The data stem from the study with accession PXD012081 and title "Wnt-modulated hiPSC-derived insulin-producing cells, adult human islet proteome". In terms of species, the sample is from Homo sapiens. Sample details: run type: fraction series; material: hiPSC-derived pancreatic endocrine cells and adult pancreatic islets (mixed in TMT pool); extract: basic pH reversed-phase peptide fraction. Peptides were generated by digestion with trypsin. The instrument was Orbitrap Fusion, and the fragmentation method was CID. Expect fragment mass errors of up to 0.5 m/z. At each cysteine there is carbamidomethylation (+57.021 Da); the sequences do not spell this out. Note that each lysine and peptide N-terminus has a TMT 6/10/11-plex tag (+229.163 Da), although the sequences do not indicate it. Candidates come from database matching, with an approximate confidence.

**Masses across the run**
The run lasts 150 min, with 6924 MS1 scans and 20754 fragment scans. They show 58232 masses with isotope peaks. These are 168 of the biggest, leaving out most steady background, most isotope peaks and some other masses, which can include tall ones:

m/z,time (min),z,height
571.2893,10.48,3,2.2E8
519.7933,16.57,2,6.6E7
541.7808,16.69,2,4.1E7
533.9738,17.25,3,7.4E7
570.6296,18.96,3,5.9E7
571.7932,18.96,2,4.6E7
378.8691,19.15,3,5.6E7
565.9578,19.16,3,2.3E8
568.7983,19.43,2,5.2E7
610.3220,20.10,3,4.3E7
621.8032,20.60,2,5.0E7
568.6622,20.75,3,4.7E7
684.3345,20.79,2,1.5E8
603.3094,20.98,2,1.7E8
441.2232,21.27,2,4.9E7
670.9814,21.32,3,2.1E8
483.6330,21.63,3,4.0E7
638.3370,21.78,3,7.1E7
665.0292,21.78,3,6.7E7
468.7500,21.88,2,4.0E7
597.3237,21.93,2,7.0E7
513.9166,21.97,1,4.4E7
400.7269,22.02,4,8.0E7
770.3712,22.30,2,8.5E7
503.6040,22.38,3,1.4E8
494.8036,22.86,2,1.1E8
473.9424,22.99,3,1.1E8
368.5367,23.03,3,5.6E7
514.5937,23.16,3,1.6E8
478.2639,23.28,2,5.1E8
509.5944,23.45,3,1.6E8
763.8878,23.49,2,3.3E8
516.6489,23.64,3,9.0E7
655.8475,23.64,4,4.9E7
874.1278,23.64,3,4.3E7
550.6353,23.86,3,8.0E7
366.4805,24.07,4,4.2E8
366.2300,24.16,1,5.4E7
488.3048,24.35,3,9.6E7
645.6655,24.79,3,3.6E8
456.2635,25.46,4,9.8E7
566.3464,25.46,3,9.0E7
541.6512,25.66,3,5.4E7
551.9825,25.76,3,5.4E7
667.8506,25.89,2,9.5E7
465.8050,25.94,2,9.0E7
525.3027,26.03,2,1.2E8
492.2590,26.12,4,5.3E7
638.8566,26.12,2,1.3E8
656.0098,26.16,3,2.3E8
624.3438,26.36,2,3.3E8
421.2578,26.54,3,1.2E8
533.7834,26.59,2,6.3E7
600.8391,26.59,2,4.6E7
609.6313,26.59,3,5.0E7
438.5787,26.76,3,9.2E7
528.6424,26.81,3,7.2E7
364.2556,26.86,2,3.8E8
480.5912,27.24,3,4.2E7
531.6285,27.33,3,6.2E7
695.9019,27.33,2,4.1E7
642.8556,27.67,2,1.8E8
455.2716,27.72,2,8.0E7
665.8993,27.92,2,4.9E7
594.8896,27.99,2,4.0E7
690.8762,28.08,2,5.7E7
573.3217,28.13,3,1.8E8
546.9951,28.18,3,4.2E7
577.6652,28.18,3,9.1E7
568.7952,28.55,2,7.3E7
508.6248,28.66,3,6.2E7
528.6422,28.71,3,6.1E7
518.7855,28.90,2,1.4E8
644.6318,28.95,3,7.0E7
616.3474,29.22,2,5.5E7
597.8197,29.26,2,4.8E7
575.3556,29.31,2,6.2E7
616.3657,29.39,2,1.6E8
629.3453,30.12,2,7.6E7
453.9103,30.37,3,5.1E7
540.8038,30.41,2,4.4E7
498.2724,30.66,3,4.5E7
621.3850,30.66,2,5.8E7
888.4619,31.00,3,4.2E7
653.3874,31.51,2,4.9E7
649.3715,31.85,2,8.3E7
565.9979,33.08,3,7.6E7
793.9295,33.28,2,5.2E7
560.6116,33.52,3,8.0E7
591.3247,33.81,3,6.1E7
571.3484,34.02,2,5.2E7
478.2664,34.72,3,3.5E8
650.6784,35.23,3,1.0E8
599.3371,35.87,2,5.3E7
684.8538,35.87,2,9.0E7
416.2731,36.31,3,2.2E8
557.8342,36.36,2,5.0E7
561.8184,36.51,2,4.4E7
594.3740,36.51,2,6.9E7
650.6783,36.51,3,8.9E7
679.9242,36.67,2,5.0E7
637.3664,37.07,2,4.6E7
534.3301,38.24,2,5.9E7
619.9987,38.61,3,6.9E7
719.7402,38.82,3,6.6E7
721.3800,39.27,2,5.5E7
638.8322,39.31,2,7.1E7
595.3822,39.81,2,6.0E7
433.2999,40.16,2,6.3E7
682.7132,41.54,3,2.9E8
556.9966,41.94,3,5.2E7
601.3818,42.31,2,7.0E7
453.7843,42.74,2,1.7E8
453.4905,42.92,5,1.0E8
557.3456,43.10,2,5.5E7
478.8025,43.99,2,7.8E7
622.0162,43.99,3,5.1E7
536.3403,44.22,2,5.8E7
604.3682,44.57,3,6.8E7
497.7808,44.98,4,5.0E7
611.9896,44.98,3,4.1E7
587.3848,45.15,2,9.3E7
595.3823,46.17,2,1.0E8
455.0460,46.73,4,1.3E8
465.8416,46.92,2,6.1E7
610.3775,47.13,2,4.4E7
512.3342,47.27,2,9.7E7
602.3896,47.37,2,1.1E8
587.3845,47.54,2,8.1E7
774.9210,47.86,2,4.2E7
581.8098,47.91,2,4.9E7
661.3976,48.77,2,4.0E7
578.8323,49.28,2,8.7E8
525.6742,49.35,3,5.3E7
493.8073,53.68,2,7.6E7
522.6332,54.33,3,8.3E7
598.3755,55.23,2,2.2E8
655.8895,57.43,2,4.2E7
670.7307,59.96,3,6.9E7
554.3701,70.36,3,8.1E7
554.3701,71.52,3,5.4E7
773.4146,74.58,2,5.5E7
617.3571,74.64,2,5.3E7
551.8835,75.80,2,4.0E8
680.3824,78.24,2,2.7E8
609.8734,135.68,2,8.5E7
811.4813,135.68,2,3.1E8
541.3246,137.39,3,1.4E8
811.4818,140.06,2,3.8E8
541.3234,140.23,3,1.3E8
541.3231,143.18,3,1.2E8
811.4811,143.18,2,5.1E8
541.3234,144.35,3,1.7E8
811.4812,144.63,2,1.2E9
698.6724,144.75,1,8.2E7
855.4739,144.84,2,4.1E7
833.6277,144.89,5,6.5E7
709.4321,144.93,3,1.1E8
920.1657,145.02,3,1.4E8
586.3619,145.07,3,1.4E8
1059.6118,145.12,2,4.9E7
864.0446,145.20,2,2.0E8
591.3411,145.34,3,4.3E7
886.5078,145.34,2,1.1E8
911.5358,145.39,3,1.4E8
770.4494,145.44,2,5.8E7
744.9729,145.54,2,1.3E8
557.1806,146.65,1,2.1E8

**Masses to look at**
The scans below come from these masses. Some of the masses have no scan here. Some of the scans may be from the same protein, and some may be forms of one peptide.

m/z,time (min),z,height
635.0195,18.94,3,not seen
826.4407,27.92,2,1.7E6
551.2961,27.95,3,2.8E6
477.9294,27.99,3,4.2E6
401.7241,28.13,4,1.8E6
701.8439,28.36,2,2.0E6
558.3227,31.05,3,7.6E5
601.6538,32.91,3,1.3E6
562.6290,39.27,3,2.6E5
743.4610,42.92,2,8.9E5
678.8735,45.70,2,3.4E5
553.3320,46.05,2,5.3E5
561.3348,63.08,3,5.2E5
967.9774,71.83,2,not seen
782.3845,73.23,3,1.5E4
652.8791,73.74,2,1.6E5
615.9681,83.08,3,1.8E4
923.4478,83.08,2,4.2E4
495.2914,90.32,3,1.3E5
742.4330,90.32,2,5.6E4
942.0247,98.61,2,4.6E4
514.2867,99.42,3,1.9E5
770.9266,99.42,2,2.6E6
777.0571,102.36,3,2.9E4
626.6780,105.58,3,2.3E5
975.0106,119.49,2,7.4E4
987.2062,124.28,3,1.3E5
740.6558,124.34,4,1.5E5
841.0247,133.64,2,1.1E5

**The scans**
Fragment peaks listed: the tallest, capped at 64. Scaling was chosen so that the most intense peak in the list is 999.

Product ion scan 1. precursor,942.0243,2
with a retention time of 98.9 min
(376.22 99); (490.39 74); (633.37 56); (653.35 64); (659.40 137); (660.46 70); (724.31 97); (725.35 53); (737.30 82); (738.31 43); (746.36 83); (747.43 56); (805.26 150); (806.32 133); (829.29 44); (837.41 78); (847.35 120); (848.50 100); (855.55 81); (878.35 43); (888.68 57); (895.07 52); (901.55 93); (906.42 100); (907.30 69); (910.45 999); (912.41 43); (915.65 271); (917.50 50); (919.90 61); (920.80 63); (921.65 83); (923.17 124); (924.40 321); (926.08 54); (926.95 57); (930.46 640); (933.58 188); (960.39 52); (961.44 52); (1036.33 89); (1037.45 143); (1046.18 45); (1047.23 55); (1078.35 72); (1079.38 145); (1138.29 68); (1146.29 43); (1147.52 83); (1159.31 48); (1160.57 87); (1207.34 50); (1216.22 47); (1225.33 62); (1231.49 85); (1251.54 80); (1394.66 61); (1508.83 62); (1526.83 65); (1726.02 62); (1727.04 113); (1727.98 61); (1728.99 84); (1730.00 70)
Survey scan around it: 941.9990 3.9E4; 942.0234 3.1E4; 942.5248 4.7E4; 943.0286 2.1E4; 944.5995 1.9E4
What each peak is:
376.22 y1
659.40 y4
746.36 y5
847.35 y6
960.39 y7
737.30 b4
923.17 b5
1036.33 b6
829.29 y6-H2O
906.42 b5-NH3
1207.34 b8-NH3
660.46 y4 13C
738.31 b4 13C
907.30 b5-NH3 13C
Candidate sequences: {"SEYQWITSPSVK": 0.90}

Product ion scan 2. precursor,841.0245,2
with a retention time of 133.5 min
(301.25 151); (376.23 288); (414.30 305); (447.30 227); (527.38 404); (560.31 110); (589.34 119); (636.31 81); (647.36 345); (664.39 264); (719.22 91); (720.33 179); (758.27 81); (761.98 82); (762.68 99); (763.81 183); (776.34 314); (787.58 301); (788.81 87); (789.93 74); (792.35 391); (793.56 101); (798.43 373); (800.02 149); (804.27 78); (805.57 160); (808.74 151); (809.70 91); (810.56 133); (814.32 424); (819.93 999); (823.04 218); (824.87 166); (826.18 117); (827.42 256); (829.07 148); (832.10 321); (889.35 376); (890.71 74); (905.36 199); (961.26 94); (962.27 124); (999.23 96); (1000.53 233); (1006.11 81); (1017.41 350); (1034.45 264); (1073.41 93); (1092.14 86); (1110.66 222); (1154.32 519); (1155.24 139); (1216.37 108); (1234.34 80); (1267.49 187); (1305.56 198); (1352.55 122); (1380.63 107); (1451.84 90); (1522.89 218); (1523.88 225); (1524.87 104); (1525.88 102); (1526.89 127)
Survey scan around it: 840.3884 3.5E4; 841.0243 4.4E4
What each peak is:
376.23 y1
447.30 y2
560.31 y3
647.36 y4
776.34 y5
889.35 y6
1017.41 y7
1154.32 y8
1267.49 y9
1380.63 y10
301.25 b1
414.30 b2
527.38 b3
664.39 b4
792.35 b5
905.36 b6
1034.45 b7
1234.34 b9
1305.56 b10
758.27 y5-H2O
1000.53 y7-NH3
636.31 a4
832.10 precursor-H2O(2+)
1155.24 y8 13C
Candidate sequences: {"ALLHQLESLAK": 0.99}

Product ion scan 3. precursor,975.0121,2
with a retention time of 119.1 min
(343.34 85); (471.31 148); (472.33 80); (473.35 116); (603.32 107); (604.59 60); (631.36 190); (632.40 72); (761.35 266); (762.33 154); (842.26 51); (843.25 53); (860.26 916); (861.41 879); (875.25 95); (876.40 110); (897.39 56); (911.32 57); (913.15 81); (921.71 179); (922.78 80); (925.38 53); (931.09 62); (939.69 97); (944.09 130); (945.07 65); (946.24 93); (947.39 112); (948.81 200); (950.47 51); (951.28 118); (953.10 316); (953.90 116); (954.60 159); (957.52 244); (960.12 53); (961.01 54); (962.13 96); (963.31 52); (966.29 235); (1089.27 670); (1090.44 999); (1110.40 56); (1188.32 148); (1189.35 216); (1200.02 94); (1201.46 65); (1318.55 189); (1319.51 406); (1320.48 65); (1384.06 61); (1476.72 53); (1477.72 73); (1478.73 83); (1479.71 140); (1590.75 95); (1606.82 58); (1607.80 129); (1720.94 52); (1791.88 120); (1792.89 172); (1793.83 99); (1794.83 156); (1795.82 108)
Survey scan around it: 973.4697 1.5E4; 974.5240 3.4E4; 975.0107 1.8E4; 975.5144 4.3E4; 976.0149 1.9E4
What each peak is:
761.35 y7
860.26 y8
1318.55 y12
1478.73 y13
1606.82 y14
343.34 b1
471.31 b2
631.36 b3
875.25 b5
1089.27 b7
1188.32 b8
842.26 y8-H2O
843.25 y8-NH3
957.52 b6-NH3
603.32 a3
946.24 a6
632.40 b3 13C
762.33 y7 13C
Candidate sequences: {"LQCPFVDVPAGTYPR": 0.90}

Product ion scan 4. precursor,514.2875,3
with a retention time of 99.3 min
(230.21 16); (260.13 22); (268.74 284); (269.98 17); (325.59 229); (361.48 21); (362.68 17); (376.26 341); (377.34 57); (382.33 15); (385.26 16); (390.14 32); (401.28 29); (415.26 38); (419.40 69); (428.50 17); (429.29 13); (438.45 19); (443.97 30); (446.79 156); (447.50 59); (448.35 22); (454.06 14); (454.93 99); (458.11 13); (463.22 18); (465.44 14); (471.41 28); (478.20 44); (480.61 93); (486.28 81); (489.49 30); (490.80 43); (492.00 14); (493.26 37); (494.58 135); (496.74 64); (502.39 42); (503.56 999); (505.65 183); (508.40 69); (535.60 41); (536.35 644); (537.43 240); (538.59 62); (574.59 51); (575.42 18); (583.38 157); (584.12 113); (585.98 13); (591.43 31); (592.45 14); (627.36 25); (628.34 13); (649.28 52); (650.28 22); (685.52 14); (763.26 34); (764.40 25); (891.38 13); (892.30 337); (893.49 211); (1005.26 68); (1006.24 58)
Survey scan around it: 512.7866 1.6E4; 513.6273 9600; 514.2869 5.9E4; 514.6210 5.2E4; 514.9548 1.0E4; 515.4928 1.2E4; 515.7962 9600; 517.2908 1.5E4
What each peak is:
376.26 y1
536.35 y2
268.74 y2(2+)
649.28 y3
325.59 y3(2+)
591.43 b3
763.26 b5
892.30 b6
446.79 b6(2+)
503.56 b7(2+)
583.38 b8(2+)
508.40 precursor-H2O(3+)
377.34 y1 13C
537.43 y2 13C
592.45 b3 13C
650.28 y3 13C
Candidate sequences: {"TLFGDELCK": 0.99}

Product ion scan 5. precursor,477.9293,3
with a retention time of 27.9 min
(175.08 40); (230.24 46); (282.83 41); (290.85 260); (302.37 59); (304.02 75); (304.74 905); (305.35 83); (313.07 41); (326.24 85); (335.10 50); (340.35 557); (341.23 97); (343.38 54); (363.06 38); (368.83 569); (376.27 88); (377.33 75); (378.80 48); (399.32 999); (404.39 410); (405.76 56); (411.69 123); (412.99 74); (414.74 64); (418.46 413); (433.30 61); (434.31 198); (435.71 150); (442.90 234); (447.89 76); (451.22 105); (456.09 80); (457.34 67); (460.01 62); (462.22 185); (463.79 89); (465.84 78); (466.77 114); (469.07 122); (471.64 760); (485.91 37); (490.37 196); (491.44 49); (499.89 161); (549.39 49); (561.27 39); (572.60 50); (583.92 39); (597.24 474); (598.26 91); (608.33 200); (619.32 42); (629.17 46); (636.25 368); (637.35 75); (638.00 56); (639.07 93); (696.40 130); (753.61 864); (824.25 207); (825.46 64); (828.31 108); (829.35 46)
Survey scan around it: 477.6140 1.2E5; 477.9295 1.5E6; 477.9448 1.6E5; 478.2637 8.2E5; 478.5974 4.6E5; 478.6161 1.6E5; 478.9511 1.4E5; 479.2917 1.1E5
What each peak is:
175.08 y1
335.10 y2
434.31 y3
597.24 y4
696.40 y5
753.61 y6
412.99 y7(2+)
343.38 b1
608.33 b3
304.74 b3(2+)
340.35 b4(2+)
368.83 b5(2+)
418.46 b6(2+)
499.89 b7(2+)
549.39 b8(2+)
598.26 y4 13C
Candidate sequences: {"LQHAGVYVCR": 0.99}

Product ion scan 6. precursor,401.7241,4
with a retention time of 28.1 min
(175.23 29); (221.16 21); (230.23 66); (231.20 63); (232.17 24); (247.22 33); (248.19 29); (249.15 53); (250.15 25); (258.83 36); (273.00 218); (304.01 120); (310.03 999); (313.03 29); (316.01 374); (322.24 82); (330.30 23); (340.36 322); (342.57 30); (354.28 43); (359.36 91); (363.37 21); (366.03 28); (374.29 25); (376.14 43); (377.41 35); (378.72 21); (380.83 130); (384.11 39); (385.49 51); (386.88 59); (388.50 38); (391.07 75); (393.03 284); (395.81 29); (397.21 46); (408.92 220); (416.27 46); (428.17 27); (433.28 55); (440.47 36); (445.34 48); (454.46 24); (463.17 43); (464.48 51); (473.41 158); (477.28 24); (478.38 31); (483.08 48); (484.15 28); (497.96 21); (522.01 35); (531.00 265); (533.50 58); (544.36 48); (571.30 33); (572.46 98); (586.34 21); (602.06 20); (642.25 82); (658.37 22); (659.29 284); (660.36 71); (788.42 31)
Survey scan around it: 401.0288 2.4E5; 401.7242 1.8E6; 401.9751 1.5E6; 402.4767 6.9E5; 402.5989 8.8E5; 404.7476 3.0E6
What each peak is:
175.23 y1
322.24 y2
340.36 y3(2+)
408.92 y4(2+)
473.41 y5(2+)
316.01 y5(3+)
531.00 y6(2+)
416.27 b1
544.36 b2
659.29 b3
788.42 b4
310.03 y5-H2O(3+)
273.00 y4(3+) or b2(2+)
642.25 b3-NH3 or b6(2+)
660.36 b3 13C
Candidate sequences: {"WQDEHKFR": 0.99}

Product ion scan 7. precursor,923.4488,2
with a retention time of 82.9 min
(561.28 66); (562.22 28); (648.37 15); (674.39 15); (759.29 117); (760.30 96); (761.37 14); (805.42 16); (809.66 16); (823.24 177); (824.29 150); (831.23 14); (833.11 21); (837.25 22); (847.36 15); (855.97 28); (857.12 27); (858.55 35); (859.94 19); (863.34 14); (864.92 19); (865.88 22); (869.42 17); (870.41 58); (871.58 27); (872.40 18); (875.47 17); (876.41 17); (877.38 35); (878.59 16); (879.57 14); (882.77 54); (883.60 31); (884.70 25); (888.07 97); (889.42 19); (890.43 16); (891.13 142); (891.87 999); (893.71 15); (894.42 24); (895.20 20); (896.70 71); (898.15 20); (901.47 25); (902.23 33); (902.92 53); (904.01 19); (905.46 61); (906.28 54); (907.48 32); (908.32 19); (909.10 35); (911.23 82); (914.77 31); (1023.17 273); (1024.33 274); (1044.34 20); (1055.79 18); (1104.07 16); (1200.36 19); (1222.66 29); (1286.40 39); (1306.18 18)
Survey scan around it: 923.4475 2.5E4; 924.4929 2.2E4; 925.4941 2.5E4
What each peak is:
823.24 y7
561.28 b3
837.25 b5
1023.17 b7
562.22 b3 13C
Candidate sequences: {"SEDIYADPAAYVM[+15.9949]R": 0.90}

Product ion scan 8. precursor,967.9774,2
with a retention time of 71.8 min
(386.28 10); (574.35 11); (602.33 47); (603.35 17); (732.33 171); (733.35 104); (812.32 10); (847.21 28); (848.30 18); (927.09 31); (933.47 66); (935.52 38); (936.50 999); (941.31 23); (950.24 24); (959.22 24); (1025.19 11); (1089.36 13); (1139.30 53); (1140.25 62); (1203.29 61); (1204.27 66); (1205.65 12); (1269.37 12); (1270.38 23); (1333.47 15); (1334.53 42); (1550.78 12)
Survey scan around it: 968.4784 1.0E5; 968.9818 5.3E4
What each peak is:
732.33 y7
847.21 y8
602.33 b4
812.32 b6
1203.29 b9
941.31 b7-H2O
603.35 b4 13C
733.35 y7 13C
848.30 y8 13C
Candidate sequences: {"GVSEPLM[+15.9949]EN[+0.9840]GSGAWVR": 0.85, "something else": 0.15}

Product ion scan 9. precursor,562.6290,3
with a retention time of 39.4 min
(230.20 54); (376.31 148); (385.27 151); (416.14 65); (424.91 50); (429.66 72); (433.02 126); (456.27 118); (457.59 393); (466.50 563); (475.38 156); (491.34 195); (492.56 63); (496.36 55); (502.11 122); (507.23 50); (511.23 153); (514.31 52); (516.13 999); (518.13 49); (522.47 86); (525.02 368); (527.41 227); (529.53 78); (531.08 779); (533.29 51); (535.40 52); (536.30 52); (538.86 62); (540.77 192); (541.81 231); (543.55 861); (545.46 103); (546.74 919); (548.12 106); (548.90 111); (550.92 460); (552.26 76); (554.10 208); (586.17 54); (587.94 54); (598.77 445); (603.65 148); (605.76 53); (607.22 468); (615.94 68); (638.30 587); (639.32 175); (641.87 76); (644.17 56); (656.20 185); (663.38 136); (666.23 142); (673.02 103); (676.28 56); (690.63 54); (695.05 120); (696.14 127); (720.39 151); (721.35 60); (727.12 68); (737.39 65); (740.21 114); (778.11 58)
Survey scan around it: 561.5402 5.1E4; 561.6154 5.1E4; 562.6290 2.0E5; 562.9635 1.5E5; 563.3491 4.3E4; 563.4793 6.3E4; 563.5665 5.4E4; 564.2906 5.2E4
What each peak is:
376.31 y1
491.34 y2
638.30 y3
737.39 y4
424.91 b5(2+)
475.38 b6(2+)
525.02 b7(2+)
598.77 b8(2+)
656.20 b9(2+)
720.39 y4-NH3
466.50 b6-H2O(2+)
639.32 y3 13C
721.35 y4-NH3 13C
Candidate sequences: {"HACYSTVFDK": 0.95}

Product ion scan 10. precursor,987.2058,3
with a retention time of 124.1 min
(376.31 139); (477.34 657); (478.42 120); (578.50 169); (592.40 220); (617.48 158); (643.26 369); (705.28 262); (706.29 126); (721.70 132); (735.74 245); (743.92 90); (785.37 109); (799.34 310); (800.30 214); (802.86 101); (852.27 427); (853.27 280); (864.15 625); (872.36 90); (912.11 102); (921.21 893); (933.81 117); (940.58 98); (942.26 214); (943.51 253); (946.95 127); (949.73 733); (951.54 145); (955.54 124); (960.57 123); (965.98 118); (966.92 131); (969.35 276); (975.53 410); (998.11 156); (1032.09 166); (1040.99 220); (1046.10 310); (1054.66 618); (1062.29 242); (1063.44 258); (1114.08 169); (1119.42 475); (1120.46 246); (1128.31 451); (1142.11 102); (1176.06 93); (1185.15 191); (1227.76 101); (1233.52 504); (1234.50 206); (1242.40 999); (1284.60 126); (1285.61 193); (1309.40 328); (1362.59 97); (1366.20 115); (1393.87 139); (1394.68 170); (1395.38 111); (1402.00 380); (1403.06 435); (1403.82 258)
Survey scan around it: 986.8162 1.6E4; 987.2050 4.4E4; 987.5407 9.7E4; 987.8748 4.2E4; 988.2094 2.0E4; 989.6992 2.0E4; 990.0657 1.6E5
What each peak is:
376.31 y1
477.34 y2
592.40 y3
705.28 y4
852.27 y5
1062.29 y7
1119.42 y8
1233.52 y9
617.48 y9(2+)
1362.59 y10
1227.76 y17(2+)
1309.40 y18(2+)
578.50 b5(2+)
1284.60 b6
643.26 b6(2+)
799.34 b9(2+)
864.15 b10(2+)
921.21 b11(2+)
949.73 b12(2+)
998.11 b13(2+)
1054.66 b14(2+)
1128.31 b15(2+)
1242.40 b17(2+)
478.42 y2 13C
706.29 y4 13C
853.27 y5 13C
1120.46 y8 13C
1234.50 y9 13C
Candidate sequences: {"LYYKEEGQQENGPIFLDTK": 0.99}

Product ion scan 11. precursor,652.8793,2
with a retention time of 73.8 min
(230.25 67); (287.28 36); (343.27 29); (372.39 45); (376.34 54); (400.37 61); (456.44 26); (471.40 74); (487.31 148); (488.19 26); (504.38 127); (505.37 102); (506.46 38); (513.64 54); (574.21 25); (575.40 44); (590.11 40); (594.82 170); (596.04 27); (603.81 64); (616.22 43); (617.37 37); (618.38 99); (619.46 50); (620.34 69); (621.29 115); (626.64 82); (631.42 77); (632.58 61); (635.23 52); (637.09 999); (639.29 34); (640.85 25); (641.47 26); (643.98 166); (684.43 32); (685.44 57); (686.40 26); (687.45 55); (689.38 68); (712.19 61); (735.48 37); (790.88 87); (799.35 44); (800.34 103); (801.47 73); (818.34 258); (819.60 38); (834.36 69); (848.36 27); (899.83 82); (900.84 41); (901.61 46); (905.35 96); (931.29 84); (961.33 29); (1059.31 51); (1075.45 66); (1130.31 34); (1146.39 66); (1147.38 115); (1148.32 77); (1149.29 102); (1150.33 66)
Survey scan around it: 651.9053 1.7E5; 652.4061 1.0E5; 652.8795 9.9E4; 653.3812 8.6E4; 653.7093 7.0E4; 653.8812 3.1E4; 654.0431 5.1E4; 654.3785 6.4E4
What each peak is:
487.31 y4
616.22 y5
687.45 y6
834.36 y7
905.35 y8
287.28 b1
400.37 b2
471.40 b3
618.38 b4
689.38 b5
818.34 b6
931.29 b7
800.34 b6-H2O
643.98 precursor-H2O(2+)
488.19 y4 13C
619.46 b4 13C
Candidate sequences: {"GLAFAEIQAR": 0.99}

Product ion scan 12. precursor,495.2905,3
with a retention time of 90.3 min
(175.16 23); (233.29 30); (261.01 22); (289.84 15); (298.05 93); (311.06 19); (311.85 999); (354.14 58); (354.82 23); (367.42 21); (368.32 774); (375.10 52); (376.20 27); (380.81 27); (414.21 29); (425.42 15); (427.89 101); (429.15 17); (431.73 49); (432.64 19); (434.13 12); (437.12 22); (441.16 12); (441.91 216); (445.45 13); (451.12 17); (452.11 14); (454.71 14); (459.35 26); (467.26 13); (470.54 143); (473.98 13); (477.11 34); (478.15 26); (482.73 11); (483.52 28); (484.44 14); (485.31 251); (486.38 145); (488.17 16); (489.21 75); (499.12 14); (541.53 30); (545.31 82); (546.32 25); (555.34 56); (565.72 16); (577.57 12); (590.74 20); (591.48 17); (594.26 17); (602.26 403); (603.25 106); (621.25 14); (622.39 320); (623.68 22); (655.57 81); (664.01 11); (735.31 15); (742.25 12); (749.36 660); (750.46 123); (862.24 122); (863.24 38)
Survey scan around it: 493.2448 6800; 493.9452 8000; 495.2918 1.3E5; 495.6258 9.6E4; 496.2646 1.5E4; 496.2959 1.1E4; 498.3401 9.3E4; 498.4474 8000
What each peak is:
175.16 y1
545.31 y5
602.26 y6
749.36 y7
431.73 y8(2+)
414.21 b2
485.31 b3
622.39 b4
311.85 b4(2+)
368.32 b5(2+)
441.91 b6(2+)
470.54 b7(2+)
555.34 b9(2+)
655.57 b11(2+)
603.25 y6 13C
750.46 y7 13C
Candidate sequences: {"AIAHLFGGIAER": 0.99}

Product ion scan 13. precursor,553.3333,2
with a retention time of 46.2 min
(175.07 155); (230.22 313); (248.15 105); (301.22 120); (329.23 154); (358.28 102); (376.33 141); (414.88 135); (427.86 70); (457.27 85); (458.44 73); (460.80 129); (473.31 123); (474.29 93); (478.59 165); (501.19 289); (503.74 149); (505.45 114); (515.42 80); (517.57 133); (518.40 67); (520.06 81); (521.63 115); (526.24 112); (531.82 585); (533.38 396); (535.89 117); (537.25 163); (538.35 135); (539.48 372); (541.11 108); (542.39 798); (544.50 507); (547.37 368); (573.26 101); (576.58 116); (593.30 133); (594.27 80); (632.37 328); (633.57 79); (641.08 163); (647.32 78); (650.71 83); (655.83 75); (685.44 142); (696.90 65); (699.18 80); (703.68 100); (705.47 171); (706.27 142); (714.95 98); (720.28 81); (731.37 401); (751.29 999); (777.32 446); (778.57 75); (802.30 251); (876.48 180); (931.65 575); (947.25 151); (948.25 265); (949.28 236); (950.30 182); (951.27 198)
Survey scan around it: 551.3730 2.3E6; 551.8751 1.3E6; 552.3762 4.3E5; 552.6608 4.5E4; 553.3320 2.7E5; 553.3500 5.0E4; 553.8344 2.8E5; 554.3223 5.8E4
What each peak is:
175.07 y1
573.26 y5
720.28 y6
777.32 y7
329.23 b1
533.38 b3
632.37 b4
731.37 b5
802.30 b6
931.65 b7
515.42 b3-H2O
301.22 a1
358.28 a2
505.45 a3
544.50 precursor-H2O(2+)
633.57 b4 13C
Candidate sequences: {"VGFVVAER": 0.99}

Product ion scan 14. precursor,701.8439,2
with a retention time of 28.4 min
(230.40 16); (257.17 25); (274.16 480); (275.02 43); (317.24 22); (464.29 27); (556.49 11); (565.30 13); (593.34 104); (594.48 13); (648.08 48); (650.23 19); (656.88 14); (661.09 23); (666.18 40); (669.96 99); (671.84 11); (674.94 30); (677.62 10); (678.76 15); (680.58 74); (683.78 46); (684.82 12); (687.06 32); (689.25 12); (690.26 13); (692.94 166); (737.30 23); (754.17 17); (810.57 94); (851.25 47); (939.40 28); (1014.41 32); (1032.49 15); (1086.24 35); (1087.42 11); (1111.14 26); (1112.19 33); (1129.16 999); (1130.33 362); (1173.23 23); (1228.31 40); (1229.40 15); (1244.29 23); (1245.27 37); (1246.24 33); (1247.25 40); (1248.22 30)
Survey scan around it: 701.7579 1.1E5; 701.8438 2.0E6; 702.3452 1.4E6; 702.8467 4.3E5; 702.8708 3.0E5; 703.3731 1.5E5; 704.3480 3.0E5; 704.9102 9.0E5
What each peak is:
274.16 y2
666.18 y5
810.57 y7
939.40 y8
1086.24 y9
317.24 b1
464.29 b2
593.34 b3
737.30 b5
851.25 b6
1014.41 b7
1129.16 b8
1228.31 b9
257.17 y2-NH3
692.94 precursor-H2O(2+)
594.48 b3 13C
1087.42 y9 13C
1130.33 b8 13C
1229.40 b9 13C
Candidate sequences: {"SFEGSNYDVR": 0.99}

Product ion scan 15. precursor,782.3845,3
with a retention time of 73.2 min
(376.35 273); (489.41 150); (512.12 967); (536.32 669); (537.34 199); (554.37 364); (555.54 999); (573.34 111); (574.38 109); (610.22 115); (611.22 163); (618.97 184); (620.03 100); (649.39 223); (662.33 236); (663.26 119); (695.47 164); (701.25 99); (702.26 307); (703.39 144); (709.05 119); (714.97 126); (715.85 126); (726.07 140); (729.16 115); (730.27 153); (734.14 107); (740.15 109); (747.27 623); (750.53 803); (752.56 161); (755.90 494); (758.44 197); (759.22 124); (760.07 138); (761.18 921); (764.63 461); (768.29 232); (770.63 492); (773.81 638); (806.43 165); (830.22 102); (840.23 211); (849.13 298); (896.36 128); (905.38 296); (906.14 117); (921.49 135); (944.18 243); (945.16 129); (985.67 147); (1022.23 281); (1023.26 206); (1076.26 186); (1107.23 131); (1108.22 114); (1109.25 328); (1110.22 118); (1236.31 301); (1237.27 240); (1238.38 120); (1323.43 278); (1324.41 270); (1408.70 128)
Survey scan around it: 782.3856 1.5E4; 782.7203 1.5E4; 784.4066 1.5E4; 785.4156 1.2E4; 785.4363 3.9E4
What each peak is:
376.35 y1
536.32 y2
649.39 y3
1022.23 y6
1109.25 y7
701.25 y9(2+)
758.44 y10(2+)
573.34 b3
702.26 b4
830.22 b6
944.18 b7
1107.23 b8
554.37 b8(2+)
1236.31 b9
618.97 b9(2+)
1323.43 b10
662.33 b10(2+)
849.13 b13(2+)
905.38 b14(2+)
896.36 b14-H2O(2+)
537.34 y2 13C
703.39 b4 13C
945.16 b7 13C
1023.26 y6 13C
1108.22 b8 13C
1110.22 y7 13C
1237.27 b9 13C
1324.41 b10 13C
Candidate sequences: {"ETLEAGNYESPM[+15.9949]ELCK": 0.99}

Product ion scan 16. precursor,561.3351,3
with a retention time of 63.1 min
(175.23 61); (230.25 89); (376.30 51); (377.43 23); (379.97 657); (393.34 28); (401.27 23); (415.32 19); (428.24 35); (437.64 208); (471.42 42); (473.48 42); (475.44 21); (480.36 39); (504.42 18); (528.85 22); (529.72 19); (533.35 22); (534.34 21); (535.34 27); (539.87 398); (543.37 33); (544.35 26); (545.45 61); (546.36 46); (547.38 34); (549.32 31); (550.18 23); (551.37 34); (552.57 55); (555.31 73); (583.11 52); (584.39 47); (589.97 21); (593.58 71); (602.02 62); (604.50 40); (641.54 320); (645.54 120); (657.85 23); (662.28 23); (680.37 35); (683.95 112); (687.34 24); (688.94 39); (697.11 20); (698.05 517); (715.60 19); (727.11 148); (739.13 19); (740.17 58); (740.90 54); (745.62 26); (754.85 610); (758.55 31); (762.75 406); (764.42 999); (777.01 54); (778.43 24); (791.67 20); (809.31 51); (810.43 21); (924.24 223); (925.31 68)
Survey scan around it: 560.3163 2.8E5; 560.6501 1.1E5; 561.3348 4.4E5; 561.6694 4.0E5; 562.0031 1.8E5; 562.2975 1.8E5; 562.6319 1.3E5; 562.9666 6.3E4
What each peak is:
175.23 y1
401.27 y3
758.55 y4
379.97 y4(2+)
437.64 y5(2+)
545.45 y7(2+)
602.02 y8(2+)
645.54 y9(2+)
393.34 b1
480.36 b2
680.37 b4
924.24 b6
641.54 b7(2+)
698.05 b8(2+)
754.85 b9(2+)
925.31 b6 13C
Candidate sequences: {"YSLSEDKLIR": 0.99}

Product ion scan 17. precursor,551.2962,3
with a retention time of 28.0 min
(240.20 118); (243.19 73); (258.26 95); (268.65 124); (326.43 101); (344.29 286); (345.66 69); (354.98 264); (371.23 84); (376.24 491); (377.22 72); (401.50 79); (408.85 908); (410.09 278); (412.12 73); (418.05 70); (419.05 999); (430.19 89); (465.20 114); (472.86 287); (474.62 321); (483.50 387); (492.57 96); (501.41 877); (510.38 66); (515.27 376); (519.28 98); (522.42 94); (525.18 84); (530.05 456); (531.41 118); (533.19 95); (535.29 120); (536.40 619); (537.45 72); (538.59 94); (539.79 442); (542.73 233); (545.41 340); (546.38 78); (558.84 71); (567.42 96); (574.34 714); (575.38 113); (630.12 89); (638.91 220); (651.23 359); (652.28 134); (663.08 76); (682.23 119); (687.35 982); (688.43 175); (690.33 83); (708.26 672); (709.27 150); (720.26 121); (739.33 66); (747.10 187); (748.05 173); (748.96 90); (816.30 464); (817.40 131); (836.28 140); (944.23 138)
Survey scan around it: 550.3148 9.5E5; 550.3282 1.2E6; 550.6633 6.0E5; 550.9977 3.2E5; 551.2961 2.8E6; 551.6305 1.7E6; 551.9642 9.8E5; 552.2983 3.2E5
What each peak is:
376.24 y1
536.40 y2
268.65 y2(2+)
651.23 y3
708.26 y4
836.28 y5
419.05 y5(2+)
483.50 y6(2+)
539.79 y7(2+)
574.34 b4
687.35 b5
344.29 b5(2+)
816.30 b6
408.85 b6(2+)
472.86 b7(2+)
501.41 b8(2+)
558.84 b9(2+)
638.91 b10(2+)
545.41 precursor-H2O(3+)
377.22 y1 13C
537.45 y2 13C
575.38 b4 13C
652.28 y3 13C
688.43 b5 13C
709.27 y4 13C
817.40 b6 13C
Candidate sequences: {"SSAVIEQGDCK": 0.99}

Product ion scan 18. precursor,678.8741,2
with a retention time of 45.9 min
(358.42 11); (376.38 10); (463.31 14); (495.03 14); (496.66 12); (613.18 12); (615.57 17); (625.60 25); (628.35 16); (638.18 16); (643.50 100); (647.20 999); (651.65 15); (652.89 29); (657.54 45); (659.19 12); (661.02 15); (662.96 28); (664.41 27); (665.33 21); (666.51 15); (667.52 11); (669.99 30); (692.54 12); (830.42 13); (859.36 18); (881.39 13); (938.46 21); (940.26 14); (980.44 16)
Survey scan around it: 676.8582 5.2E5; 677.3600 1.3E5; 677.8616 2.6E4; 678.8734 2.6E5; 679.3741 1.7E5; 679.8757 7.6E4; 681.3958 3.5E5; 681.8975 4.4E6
What each peak is:
664.41 a4
669.99 precursor-H2O(2+)
Candidate sequences: {"M[+15.9949]VSEIYLTR": 0.90}

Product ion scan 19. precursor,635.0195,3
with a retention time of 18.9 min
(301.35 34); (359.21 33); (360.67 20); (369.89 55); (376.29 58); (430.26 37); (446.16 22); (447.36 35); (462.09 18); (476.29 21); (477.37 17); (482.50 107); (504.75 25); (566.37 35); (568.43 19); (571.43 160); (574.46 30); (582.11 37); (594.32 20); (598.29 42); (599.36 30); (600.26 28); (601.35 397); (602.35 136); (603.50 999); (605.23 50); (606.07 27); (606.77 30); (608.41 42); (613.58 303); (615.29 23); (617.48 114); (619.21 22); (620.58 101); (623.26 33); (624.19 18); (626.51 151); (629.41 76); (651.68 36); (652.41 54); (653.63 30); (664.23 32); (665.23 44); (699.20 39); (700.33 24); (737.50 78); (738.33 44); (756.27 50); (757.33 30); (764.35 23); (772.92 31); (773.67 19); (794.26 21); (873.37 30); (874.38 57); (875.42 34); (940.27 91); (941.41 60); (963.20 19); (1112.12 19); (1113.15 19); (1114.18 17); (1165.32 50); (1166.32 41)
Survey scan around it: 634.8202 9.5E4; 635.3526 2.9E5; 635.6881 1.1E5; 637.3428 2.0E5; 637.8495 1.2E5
What each peak is:
376.29 y1
601.35 y3
482.50 y6(2+)
737.50 y12(2+)
772.92 y13(2+)
430.26 b2
598.29 b4
699.20 b5
756.27 b6
940.27 b8
651.68 b11(2+)
602.35 y3 13C
757.33 b6 13C
941.41 b8 13C
Candidate sequences: {"EAPATGPSPQHPQK": 0.99}

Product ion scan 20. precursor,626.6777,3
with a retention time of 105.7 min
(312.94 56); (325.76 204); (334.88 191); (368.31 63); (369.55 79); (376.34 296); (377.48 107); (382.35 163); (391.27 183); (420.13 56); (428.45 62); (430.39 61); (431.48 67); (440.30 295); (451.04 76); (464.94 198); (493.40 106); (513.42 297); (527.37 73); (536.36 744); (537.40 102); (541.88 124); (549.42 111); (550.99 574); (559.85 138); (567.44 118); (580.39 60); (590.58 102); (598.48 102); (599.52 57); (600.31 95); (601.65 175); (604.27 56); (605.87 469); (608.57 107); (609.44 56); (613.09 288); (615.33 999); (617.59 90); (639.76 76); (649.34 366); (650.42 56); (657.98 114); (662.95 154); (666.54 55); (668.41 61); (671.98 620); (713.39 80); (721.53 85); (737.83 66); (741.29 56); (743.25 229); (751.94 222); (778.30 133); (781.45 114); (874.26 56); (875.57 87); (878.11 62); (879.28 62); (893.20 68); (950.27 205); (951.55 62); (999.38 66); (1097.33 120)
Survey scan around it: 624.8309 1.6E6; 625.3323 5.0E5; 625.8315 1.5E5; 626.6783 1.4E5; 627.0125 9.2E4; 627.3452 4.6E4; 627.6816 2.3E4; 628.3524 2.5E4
Against scan 4, this peptide measures about 337.17 Da heavier. The peaks in common include that scan's y1, y2 and y3. Moved by the same mass, divided by the ion's charge: that scan's b6(2+) to 615.33 (b9(2+) here), b7(2+) to 671.98 (b10(2+) here), b8(2+) to 751.94 (b11(2+) here).
What each peak is:
376.34 y1
536.36 y2
649.34 y3
778.30 y4
950.27 y6
1097.33 y7
549.42 y7(2+)
605.87 y8(2+)
430.39 b2
567.44 b3
668.41 b4
334.88 b4(2+)
391.27 b5(2+)
464.94 b6(2+)
493.40 b7(2+)
550.99 b8(2+)
615.33 b9(2+)
671.98 b10(2+)
751.94 b11(2+)
541.88 b8-H2O(2+)
662.95 b10-H2O(2+)
781.45 b5 or y11(2+)
377.48 y1 13C
537.40 y2 13C
Candidate sequences: {"SLHTLFGDELCK": 0.99}

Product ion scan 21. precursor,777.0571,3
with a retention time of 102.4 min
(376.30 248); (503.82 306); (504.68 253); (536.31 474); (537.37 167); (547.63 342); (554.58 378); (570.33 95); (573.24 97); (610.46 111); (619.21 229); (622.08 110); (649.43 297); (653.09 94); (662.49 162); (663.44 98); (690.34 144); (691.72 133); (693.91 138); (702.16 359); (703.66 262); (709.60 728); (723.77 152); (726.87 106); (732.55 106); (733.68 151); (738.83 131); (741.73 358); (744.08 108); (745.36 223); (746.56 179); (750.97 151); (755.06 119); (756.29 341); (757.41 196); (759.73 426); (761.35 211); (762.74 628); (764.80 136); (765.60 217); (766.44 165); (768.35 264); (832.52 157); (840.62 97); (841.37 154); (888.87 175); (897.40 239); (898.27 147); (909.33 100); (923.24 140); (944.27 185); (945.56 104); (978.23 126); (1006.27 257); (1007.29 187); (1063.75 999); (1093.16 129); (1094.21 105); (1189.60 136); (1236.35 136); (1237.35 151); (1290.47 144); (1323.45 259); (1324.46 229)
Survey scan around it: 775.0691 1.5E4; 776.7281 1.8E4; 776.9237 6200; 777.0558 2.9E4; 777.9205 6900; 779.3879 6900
Relative to scan 15, the neutral mass is about 15.98 Da lighter. Shared peaks include scan 15's b7, b8(2+), b9, b10, b10(2+), y1, y2 and y3. Shifted by that mass, divided by the ion's charge: scan 15's b14(2+) to 897.40, y6 to 1006.27.
What each peak is:
376.30 y1
536.31 y2
649.43 y3
909.33 y5
1006.27 y6
503.82 y6(2+)
547.63 y7(2+)
573.24 b3
944.27 b7
554.58 b8(2+)
1236.35 b9
1323.45 b10
662.49 b10(2+)
897.40 b14(2+)
761.35 y4-NH3
702.16 b4 or b11-H2O(2+)
537.37 y2 13C
1007.29 y6 13C
1324.46 b10 13C
Candidate sequences: {"ETLEAGNYESPMELCK": 0.99}

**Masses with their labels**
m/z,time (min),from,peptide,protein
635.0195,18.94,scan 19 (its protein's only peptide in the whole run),EAPATGPSPQHPQK,SHARPIN (rests on one peptide)
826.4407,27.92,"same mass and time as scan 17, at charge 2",SSAVIEQGDCK,PHIP
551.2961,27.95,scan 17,SSAVIEQGDCK,PHIP
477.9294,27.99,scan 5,LQHAGVYVCR,PRTG
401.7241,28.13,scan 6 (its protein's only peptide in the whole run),WQDEHKFR,MOB3A (rests on one peptide)
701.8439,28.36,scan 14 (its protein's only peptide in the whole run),SFEGSNYDVR,HEATR5A (rests on one peptide)
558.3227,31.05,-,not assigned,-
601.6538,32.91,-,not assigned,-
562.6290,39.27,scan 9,HACYSTVFDK,"ALB of Bos taurus, a contaminant"
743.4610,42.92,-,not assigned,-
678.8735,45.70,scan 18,M[+15.9949]VSEIYLTR,PLXNA1 (or a close relative)
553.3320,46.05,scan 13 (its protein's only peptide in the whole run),VGFVVAER,TMTC3 (or a close relative) (rests on one peptide)
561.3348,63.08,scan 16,YSLSEDKLIR,PLXNA1 (or a close relative)
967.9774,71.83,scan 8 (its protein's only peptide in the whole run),GVSEPLM[+15.9949]EN[+0.9840]GSGAWVR,MAN2B1 (rests on one peptide)
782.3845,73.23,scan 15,ETLEAGNYESPM[+15.9949]ELCK,PHIP
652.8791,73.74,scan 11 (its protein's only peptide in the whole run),GLAFAEIQAR,PTPRU (rests on one peptide)
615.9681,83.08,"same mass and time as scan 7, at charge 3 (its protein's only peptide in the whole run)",SEDIYADPAAYVM[+15.9949]R,PLEKHA6 (rests on one peptide)
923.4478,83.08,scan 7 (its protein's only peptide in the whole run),SEDIYADPAAYVM[+15.9949]R,PLEKHA6 (rests on one peptide)
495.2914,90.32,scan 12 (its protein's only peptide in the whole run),AIAHLFGGIAER,KIF21B (rests on one peptide)
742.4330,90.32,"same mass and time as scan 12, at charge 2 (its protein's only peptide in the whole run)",AIAHLFGGIAER,KIF21B (rests on one peptide)
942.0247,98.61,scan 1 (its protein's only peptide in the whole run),SEYQWITSPSVK,CEP78 (rests on one peptide)
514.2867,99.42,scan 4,TLFGDELCK,"ALB of Bos taurus, a contaminant"
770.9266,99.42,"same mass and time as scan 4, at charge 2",TLFGDELCK,"ALB of Bos taurus, a contaminant"
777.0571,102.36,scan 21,ETLEAGNYESPMELCK,PHIP
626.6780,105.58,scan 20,SLHTLFGDELCK,"ALB of Bos taurus, a contaminant"
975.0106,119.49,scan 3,LQCPFVDVPAGTYPR,ARHGAP5
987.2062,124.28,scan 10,LYYKEEGQQENGPIFLDTK,PRTG
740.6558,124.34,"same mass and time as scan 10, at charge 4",LYYKEEGQQENGPIFLDTK,PRTG
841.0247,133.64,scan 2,ALLHQLESLAK,TRIM24

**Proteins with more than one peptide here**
- Scans 4, 9 and 20: 3 peptides of Albumin (ALB, P02769, Bos taurus), a common contaminant. These scans cover residues 89-100 and 390-399 of its 607 residues.
- Scans 5 and 10: 2 peptides of Protogenin (PRTG, Q2VWP7). These scans cover residues 296-305 and 653-671 of its 1150 residues.
- Scans 15, 17 and 21: 2 peptides of PH-interacting protein (PHIP, Q8WWQ0). These scans cover residues 1368-1383 and 1603-1613 of its 1821 residues.
- Scans 16 and 18: 2 peptides of Plexin-A1 (PLXNA1, Q9UIW2). These scans cover residues 1486-1495 and 1674-1682 of its 1896 residues. Each could also come from a close relative.